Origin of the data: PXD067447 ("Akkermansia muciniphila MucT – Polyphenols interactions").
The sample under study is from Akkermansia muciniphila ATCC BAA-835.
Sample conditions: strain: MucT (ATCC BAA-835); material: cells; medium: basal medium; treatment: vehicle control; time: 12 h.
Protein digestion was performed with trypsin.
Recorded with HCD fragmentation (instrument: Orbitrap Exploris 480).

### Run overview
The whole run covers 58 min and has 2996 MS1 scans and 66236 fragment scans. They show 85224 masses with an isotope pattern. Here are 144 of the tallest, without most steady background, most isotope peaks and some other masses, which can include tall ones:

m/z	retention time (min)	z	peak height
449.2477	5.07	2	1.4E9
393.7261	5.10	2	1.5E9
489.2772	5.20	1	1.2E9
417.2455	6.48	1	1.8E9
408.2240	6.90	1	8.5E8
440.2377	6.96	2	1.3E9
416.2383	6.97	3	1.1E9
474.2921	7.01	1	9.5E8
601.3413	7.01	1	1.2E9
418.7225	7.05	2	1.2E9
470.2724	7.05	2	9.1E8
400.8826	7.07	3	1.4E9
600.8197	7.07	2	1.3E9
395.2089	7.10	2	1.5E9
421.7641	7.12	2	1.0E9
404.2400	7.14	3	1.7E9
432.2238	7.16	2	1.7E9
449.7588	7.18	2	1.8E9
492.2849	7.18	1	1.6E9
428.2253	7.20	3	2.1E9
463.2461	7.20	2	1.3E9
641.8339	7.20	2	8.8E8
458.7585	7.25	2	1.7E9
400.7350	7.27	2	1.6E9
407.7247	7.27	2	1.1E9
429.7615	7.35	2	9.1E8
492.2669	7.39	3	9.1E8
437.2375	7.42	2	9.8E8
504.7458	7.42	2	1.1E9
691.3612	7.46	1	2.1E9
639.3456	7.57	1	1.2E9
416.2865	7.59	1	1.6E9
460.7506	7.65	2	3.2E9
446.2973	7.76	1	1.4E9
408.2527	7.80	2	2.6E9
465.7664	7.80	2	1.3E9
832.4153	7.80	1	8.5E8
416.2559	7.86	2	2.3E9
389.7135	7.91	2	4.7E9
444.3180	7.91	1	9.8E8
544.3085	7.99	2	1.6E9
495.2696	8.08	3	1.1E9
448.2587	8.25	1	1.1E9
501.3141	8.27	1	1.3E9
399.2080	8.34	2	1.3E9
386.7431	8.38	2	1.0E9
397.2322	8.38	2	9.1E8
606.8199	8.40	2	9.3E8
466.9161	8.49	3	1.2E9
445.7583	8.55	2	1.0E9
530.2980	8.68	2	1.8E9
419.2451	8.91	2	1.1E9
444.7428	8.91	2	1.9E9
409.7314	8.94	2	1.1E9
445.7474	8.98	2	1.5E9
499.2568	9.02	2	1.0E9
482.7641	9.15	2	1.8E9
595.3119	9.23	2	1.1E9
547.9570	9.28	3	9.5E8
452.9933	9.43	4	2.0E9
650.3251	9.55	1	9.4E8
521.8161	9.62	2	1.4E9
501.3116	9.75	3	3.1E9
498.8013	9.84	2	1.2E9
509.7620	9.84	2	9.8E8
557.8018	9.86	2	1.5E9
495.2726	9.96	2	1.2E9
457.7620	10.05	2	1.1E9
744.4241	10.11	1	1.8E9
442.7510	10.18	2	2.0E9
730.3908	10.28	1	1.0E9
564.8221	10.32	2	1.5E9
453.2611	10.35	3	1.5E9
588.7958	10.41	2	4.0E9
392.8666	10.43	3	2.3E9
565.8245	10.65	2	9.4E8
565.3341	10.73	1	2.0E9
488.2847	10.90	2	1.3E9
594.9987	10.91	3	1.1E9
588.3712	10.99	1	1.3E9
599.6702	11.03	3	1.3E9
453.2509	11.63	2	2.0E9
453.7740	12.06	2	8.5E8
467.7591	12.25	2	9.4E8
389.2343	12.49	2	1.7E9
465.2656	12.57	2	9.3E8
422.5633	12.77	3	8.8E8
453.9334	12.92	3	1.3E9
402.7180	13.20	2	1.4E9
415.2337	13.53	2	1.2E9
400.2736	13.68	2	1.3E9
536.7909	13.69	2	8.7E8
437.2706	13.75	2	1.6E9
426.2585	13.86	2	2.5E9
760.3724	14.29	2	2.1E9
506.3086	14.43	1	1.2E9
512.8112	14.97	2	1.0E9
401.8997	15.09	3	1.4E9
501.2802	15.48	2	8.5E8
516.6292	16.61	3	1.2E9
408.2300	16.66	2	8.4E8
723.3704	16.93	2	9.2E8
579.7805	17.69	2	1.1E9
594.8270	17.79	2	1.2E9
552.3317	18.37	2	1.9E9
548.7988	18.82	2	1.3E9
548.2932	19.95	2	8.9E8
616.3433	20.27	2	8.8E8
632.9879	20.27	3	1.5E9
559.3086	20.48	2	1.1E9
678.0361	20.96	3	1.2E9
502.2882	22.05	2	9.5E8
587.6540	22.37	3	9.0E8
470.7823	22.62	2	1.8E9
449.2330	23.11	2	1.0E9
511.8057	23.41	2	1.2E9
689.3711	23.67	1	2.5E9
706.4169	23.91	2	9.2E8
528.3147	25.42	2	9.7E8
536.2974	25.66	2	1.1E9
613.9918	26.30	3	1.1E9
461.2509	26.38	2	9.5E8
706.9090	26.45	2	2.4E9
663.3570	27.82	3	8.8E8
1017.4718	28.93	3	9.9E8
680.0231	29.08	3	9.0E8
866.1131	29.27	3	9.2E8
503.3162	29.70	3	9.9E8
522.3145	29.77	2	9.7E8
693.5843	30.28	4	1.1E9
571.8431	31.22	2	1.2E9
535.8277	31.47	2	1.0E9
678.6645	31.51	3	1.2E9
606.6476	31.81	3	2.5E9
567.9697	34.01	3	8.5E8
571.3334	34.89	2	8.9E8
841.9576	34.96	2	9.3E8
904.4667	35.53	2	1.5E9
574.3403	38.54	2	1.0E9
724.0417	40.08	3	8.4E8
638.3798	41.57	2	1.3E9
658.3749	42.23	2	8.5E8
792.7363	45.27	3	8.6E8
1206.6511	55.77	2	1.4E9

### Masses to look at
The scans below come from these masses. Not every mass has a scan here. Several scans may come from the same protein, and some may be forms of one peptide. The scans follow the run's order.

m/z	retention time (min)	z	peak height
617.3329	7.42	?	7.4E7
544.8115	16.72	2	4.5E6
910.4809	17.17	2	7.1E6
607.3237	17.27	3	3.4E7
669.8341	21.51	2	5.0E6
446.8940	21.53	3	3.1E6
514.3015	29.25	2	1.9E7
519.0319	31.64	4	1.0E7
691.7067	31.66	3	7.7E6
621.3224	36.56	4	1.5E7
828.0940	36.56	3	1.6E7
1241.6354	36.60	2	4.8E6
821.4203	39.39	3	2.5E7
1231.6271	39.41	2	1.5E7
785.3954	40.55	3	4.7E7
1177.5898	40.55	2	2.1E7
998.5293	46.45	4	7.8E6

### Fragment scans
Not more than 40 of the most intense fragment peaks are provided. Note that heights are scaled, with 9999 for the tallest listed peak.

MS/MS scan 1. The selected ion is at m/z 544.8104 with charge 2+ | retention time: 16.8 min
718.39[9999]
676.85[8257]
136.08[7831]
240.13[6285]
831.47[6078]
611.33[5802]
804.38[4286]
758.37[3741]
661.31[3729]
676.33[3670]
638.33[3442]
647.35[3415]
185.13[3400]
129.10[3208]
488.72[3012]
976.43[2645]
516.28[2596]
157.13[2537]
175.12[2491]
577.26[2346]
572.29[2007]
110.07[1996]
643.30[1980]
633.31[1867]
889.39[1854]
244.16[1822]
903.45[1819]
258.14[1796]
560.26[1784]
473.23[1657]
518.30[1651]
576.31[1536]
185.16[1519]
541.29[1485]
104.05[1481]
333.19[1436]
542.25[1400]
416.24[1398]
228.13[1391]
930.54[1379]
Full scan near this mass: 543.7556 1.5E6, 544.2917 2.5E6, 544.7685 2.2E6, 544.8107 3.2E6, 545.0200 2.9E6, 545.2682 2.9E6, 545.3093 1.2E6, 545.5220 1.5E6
Best hit: GTVIAADKWK
Est. probability: 99%
Ion assignments:
718.39: y_6
240.13: b_3-H2O
831.47: y_7
647.35: y_5
129.10: y_1-H2O
258.14: b_3
576.31: y_4
333.19: y_2
416.24: y_7²⁺
930.54: y_8
Probably mixed in: ALVQVDEASR [z=2] - y_1 175.12, b_2 185.13, y_5 577.26, y_6 676.33, y_7 804.38, y_8 903.45

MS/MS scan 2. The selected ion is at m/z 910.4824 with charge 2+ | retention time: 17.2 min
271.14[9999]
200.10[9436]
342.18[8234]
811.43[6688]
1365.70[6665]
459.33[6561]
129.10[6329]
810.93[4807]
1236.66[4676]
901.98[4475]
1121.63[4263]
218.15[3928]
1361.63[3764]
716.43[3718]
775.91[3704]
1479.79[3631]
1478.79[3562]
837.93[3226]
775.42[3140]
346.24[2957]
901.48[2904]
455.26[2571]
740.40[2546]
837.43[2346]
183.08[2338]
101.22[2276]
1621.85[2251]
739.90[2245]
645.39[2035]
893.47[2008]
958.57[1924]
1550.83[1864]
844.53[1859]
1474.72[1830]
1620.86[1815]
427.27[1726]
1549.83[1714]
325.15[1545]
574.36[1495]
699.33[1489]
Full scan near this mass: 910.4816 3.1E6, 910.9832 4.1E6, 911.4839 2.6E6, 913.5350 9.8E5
Best hit: AQAALEDYNKAADLKAK
Est. probability: 99%
Ion assignments:
271.14: b_3
200.10: b_2
342.18: b_4
811.43: y_15²⁺ iso1
1365.70: y_12
459.33: y_4
129.10: y_1-H2O
810.93: y_15²⁺
1236.66: y_11
901.98: p-NH3²⁺
1121.63: y_10
218.15: y_2
1361.63: b_13
716.43: y_7
775.91: y_14²⁺ iso1
1479.79: y_13 iso1
1478.79: y_13
837.93: b_16²⁺ iso1
775.42: y_14²⁺
346.24: y_3
901.48: p-H2O²⁺
455.26: b_5
740.40: y_13²⁺ iso1
837.43: b_16²⁺
183.08: b_2-NH3
739.90: y_13²⁺
645.39: y_6
958.57: y_9
1550.83: y_14 iso1
844.53: y_8
1474.72: b_14
1620.86: y_15
427.27: a_5
1549.83: y_14
325.15: b_4-NH3
574.36: y_5
699.33: b_7

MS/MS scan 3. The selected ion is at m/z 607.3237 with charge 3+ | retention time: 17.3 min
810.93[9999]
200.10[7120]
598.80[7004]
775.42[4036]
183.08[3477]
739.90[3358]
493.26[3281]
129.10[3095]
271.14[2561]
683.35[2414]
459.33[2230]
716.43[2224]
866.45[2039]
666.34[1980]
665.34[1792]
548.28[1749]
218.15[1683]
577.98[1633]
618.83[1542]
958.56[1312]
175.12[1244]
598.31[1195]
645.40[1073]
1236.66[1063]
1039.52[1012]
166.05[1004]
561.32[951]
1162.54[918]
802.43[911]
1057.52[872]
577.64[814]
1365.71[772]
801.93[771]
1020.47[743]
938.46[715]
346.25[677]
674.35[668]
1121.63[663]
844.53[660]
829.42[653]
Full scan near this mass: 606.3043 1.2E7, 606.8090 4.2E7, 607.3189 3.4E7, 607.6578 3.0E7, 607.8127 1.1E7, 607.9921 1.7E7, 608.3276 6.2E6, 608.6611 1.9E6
The same neutral mass as scan 2, in a different charge state and at about the same time. The peaks in common include scan 2's y_8, y_9, y_10, y_11, y_12, y_13²⁺, y_14²⁺ and y_15²⁺.
Best hit: AQAALEDYNKAADLKAK
Est. probability: 99%
Ion assignments:
810.93: y_15²⁺
200.10: b_2
775.42: y_14²⁺
183.08: b_2-NH3
739.90: y_13²⁺
129.10: y_1-H2O
271.14: b_3
683.35: y_12²⁺
459.33: y_4
716.43: y_7
866.45: y_16-NH3²⁺
218.15: y_2
618.83: y_11²⁺
958.56: y_9
645.40: y_6
1236.66: y_11
561.32: y_10²⁺
802.43: y_15-NH3²⁺
1365.71: y_12
801.93: y_15-H2O²⁺
346.25: y_3
674.35: y_12-H2O²⁺
1121.63: y_10
844.53: y_8

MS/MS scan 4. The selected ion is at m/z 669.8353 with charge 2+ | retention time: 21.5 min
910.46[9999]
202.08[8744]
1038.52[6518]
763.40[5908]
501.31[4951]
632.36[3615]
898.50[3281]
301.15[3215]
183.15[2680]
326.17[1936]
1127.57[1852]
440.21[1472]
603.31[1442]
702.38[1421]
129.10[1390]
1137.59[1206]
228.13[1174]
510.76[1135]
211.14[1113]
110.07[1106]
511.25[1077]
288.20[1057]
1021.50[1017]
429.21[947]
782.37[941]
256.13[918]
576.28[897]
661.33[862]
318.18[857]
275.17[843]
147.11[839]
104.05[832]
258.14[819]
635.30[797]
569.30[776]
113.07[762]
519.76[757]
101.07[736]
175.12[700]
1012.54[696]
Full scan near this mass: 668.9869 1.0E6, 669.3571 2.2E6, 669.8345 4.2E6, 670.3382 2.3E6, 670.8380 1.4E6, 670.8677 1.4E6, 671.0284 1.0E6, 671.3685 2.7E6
Best hit: SNVQFMMPTRK
Est. probability: 99%
Ion assignments:
910.46: y_7
202.08: b_2
1038.52: y_8
763.40: y_6
501.31: y_4
632.36: y_5
301.15: b_3
129.10: y_1-H2O
1137.59: y_9
228.13: int. VQ
510.76: y_8-H2O²⁺
511.25: y_8-NH3²⁺
1021.50: y_8-NH3
429.21: b_4
576.28: b_5
661.33: p-NH3²⁺
147.11: y_1
104.05: M immonium
569.30: y_9²⁺
519.76: y_8²⁺
101.07: Q immonium

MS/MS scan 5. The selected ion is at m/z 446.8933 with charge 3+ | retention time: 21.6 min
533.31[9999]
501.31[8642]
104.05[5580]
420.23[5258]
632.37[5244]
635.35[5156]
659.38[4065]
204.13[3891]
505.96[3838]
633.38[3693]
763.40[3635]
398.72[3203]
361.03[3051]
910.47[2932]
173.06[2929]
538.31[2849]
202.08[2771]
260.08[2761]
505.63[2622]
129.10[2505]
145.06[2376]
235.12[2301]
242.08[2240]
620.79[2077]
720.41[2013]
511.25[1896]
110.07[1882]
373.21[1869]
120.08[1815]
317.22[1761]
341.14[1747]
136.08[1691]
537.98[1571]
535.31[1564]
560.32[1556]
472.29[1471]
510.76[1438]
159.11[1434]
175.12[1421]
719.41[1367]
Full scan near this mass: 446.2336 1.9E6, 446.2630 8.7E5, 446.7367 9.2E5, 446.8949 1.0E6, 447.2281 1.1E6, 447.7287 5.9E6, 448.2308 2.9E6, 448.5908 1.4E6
Same neutral mass as scan 4, in a different charge state and at about the same time. The peaks in common include scan 4's b_2, y_4, y_6 and y_7.
Best hit: SNVQFMMPTRK
Est. probability: 99%
Ion assignments:
501.31: y_4
104.05: M immonium
763.40: y_6
910.47: y_7
202.08: b_2
129.10: y_1-H2O
511.25: y_8-NH3²⁺
120.08: F immonium
510.76: y_8-H2O²⁺

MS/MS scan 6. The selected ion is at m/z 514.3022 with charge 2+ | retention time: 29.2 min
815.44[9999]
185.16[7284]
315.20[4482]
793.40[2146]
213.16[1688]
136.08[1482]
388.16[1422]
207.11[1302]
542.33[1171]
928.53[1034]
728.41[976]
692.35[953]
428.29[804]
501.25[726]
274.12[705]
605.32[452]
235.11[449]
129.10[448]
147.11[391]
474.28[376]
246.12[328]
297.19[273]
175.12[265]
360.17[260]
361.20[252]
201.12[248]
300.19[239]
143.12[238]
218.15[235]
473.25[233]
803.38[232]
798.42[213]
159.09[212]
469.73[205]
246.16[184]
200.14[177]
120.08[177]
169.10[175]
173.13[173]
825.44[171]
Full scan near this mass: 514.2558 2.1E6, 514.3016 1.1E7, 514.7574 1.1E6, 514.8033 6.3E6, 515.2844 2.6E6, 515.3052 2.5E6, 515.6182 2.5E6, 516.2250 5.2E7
Best hit: VISWNLPAK
Est. probability: 99%
Ion assignments:
815.44: y_7
185.16: a_2
315.20: y_3
213.16: b_2
388.16: int. SWN
542.33: y_5
928.53: y_8
728.41: y_6
428.29: y_4
501.25: int. ISWN
274.12: int. SW
129.10: y_1-H2O
147.11: y_1
246.12: int. SW-CO
297.19: y_3-H2O
201.12: y_2-NH3
300.19: b_3
218.15: y_2
798.42: y_7-NH3
159.09: W immonium
200.14: y_2-H2O
169.10: int. PA

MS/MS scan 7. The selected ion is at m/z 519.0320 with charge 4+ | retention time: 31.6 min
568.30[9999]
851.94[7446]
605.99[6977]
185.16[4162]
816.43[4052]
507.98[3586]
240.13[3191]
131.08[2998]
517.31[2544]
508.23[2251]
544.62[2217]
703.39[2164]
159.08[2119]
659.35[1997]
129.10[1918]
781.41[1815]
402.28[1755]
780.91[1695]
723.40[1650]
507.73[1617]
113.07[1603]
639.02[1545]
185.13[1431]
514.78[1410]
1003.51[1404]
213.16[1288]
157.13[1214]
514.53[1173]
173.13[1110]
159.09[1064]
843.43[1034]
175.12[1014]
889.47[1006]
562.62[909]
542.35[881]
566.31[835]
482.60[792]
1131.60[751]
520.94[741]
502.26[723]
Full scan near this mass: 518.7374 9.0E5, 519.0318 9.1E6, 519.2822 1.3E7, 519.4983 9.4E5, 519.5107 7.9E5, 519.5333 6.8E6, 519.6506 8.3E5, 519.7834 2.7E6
Best hit: GTVIAADKWKNWWDKVR
Est. probability: 99%
Ion assignments:
568.30: y_13³⁺
851.94: y_13²⁺
605.99: y_14³⁺
185.16: int. VI-CO
816.43: y_12²⁺
240.13: b_3-H2O
131.08: a_2
517.31: y_4
544.62: y_12³⁺
703.39: y_5
159.08: b_2
659.35: y_9²⁺
781.41: y_11²⁺ iso1
402.28: y_3
780.91: y_11²⁺
723.40: y_10²⁺
639.02: y_15³⁺
185.13: int. IA
514.78: p-NH3⁴⁺
1003.51: y_7
213.16: int. VI
157.13: int. IA-CO
514.53: p-H2O⁴⁺
159.09: W immonium
843.43: y_13-NH3²⁺
175.12: y_1
889.47: y_6
566.31: y_8²⁺
482.60: y_10³⁺
1131.60: y_8
520.94: y_11³⁺
502.26: y_7²⁺

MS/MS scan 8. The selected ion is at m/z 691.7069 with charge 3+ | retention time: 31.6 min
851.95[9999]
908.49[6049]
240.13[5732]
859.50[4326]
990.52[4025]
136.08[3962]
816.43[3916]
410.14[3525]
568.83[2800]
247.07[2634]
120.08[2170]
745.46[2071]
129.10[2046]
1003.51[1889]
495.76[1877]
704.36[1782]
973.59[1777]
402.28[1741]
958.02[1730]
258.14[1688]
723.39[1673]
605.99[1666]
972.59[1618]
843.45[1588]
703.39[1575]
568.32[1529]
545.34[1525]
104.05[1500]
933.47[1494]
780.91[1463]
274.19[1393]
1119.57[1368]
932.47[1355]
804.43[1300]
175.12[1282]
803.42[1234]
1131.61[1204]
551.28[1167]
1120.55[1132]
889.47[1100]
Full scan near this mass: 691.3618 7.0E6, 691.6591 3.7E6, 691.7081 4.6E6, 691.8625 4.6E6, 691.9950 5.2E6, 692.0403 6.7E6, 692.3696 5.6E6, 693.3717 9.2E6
The same neutral mass as scan 7, in a different charge state and at about the same time. The peaks in common include scan 7's y_6, y_7, y_8, y_10²⁺, y_11²⁺, y_12²⁺, y_13²⁺ and y_14³⁺.
Best hit: GTVIAADKWKNWWDKVR
Est. probability: 99%
Ion assignments:
851.95: y_13²⁺
908.49: y_14²⁺
240.13: b_3-H2O
816.43: y_12²⁺
1003.51: y_7
402.28: y_3
958.02: y_15²⁺
258.14: b_3
723.39: y_10²⁺
605.99: y_14³⁺
703.39: y_5
780.91: y_11²⁺
274.19: y_2
175.12: y_1
1131.61: y_8
889.47: y_6

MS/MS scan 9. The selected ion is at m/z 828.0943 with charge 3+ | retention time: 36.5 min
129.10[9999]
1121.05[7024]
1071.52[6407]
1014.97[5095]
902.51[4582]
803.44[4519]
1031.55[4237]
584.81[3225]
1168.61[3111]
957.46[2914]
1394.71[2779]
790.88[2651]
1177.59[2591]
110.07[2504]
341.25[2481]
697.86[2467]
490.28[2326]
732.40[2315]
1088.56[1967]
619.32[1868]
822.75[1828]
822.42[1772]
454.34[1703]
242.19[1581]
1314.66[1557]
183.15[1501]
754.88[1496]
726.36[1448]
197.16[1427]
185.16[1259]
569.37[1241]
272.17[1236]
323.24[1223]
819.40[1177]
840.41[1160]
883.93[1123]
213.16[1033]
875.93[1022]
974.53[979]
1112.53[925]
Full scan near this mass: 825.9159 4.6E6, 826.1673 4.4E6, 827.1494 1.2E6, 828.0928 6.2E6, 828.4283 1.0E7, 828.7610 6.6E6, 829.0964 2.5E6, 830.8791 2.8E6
Best hit: KLVIDFEENPEHEVALEFAPR
Est. probability: 99%
Ion assignments:
1121.05: y_19²⁺
1071.52: y_18²⁺
1014.97: y_17²⁺
902.51: y_8
803.44: y_7
1031.55: y_9
584.81: y_10²⁺
1168.61: y_10
957.46: y_16²⁺
1394.71: y_12
790.88: b_13²⁺
1177.59: y_20²⁺
110.07: H immonium
341.25: b_3
697.86: y_12²⁺
490.28: y_4
732.40: y_6
1088.56: b_9
619.32: y_5
822.42: p-NH3³⁺
454.34: b_4
242.19: b_2
1314.66: b_11
754.88: y_13²⁺
726.36: b_12²⁺
185.16: int. LV-CO
569.37: b_5
272.17: y_2
323.24: b_3-H2O
819.40: y_14²⁺
840.41: b_14²⁺
883.93: y_15²⁺
213.16: int. LV
875.93: b_15²⁺
974.53: b_8
1112.53: y_19-NH3²⁺

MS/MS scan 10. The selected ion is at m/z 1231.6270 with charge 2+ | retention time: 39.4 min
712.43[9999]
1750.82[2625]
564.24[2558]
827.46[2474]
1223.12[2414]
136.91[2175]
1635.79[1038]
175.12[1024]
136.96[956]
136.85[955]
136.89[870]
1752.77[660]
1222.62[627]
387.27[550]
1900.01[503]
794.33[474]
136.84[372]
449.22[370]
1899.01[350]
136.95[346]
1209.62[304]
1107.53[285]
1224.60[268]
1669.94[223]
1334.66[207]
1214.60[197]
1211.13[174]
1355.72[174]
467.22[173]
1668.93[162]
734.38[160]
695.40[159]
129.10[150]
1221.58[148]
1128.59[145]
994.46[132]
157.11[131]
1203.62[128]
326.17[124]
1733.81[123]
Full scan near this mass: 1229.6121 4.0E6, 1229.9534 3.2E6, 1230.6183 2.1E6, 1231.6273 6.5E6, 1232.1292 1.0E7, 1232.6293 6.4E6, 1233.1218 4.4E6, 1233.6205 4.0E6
Best hit: RYEDTESLINLSVDDPVELVR
Est. probability: 99%
Ion assignments:
712.43: y_6
1750.82: b_15
564.24: b_4
827.46: y_7
1223.12: p-NH3²⁺
1635.79: b_14
175.12: y_1
1222.62: p-H2O²⁺
387.27: y_3
1900.01: y_17 iso1
794.33: b_6
449.22: b_3
1899.01: y_17
1107.53: b_9
1669.94: y_15 iso1
1334.66: b_11
1355.72: y_12
1668.93: y_15
695.40: y_6-NH3
1221.58: b_10
1128.59: y_10
994.46: b_8
157.11: y_1-H2O
326.17: int. PVE
1733.81: b_15-NH3

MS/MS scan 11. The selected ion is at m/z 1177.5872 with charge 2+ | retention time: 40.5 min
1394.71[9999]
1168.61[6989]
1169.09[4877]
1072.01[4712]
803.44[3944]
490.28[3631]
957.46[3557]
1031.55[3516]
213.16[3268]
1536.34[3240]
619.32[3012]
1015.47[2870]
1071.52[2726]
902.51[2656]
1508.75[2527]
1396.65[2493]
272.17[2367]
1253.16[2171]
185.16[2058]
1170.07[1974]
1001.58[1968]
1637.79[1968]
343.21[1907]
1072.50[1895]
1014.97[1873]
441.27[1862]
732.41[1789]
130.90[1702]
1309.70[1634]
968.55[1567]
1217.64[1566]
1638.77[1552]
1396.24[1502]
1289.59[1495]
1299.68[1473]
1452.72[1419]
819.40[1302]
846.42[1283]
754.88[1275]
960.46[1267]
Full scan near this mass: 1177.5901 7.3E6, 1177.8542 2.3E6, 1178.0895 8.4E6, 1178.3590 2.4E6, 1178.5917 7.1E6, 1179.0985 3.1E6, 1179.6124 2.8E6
Relative to scan 9, the neutral mass is about 128.10 Da lighter. Shared peaks include scan 9's y_9, y_10, y_12, y_13²⁺, y_14²⁺, y_16²⁺, y_17²⁺ and y_18²⁺. Shifted by that mass: that scan's b_3 to 213.16 (b_2 here), b_5 to 441.27 (b_4 here), b_8 to 846.42 (b_7 here), b_9 to 960.46 (b_8 here).
Best hit: LVIDFEENPEHEVALEFAPR
Est. probability: 99%
Ion assignments:
1394.71: y_12
1168.61: y_10
1169.09: p-NH3²⁺
803.44: y_7
490.28: y_4
957.46: y_16²⁺
1031.55: y_9
213.16: b_2
619.32: y_5
1015.47: y_17²⁺ iso1
1071.52: y_18²⁺
902.51: y_8
1508.75: y_13
272.17: y_2
185.16: a_2
1637.79: y_14
343.21: y_3
1014.97: y_17²⁺
441.27: b_4
732.41: y_6
819.40: y_14²⁺
846.42: b_7
754.88: y_13²⁺
960.46: b_8

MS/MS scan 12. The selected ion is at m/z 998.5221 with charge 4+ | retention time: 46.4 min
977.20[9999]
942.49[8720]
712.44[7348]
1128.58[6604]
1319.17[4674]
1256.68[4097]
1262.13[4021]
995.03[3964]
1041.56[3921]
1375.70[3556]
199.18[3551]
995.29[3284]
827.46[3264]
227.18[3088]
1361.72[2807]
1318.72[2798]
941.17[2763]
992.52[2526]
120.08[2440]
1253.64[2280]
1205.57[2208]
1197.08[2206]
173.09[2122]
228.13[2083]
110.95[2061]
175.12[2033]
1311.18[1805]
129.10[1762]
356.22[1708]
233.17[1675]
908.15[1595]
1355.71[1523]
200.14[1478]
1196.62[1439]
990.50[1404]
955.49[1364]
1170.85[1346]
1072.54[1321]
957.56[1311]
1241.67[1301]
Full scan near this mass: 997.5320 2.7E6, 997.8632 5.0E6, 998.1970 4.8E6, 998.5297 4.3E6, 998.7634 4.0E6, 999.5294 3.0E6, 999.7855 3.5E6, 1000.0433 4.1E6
Against scan 10, the neutral mass is about 1528.82 Da heavier. The peaks in common include scan 10's y_1, y_6, y_7, y_10 and y_12.
Best hit: ILEFISDDHFLAKRYEDTESLINLSVDDPVELVR
Est. probability: 90%
Ion assignments:
942.49: y_8
712.44: y_6
1128.58: y_10
1262.13: b_21²⁺
1041.56: y_9
1375.70: b_23²⁺
199.18: a_2
827.46: y_7
227.18: b_2
120.08: F immonium
1205.57: b_20²⁺
1197.08: b_20-NH3²⁺
228.13: int. IN
175.12: y_1
356.22: b_3
1355.71: y_12
200.14: int. AK
1241.67: y_11

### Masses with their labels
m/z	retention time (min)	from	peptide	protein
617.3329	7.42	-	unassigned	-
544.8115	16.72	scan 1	GTVIAADKWK	GreA/GreB family elongation factor (B2UNZ9)
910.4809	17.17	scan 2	AQAALEDYNKAADLKAK	GreA/GreB family elongation factor (B2UNZ9)
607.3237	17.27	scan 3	AQAALEDYNKAADLKAK	GreA/GreB family elongation factor (B2UNZ9)
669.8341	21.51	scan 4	SNVQFMMPTRK	GreA/GreB family elongation factor (B2UNZ9)
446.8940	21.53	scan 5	SNVQFMMPTRK	GreA/GreB family elongation factor (B2UNZ9)
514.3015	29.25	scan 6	VISWNLPAK	GreA/GreB family elongation factor (B2UNZ9)
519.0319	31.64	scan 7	GTVIAADKWKNWWDKVR	GreA/GreB family elongation factor (B2UNZ9)
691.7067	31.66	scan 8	GTVIAADKWKNWWDKVR	GreA/GreB family elongation factor (B2UNZ9)
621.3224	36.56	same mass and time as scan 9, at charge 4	KLVIDFEENPEHEVALEFAPR	GreA/GreB family elongation factor (B2UNZ9)
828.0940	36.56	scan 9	KLVIDFEENPEHEVALEFAPR	GreA/GreB family elongation factor (B2UNZ9)
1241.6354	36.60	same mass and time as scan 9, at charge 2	KLVIDFEENPEHEVALEFAPR	GreA/GreB family elongation factor (B2UNZ9)
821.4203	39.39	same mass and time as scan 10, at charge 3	RYEDTESLINLSVDDPVELVR	GreA/GreB family elongation factor (B2UNZ9)
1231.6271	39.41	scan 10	RYEDTESLINLSVDDPVELVR	GreA/GreB family elongation factor (B2UNZ9)
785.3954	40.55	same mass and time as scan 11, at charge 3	LVIDFEENPEHEVALEFAPR	GreA/GreB family elongation factor (B2UNZ9)
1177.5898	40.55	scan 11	LVIDFEENPEHEVALEFAPR	GreA/GreB family elongation factor (B2UNZ9)
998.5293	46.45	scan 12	ILEFISDDHFLAKRYEDTESLINLSVDDPVELVR	GreA/GreB family elongation factor (B2UNZ9)

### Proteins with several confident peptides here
- Scans 1, 2, 3, 4, 5, 6, 7, 8, 9, 10, 11 and 12: 9 peptides of GreA/GreB family elongation factor (Amuc_0531, B2UNZ9). These scans cover residues 41-104, 125-141, 146-156 and 170-186 of its 615 residues.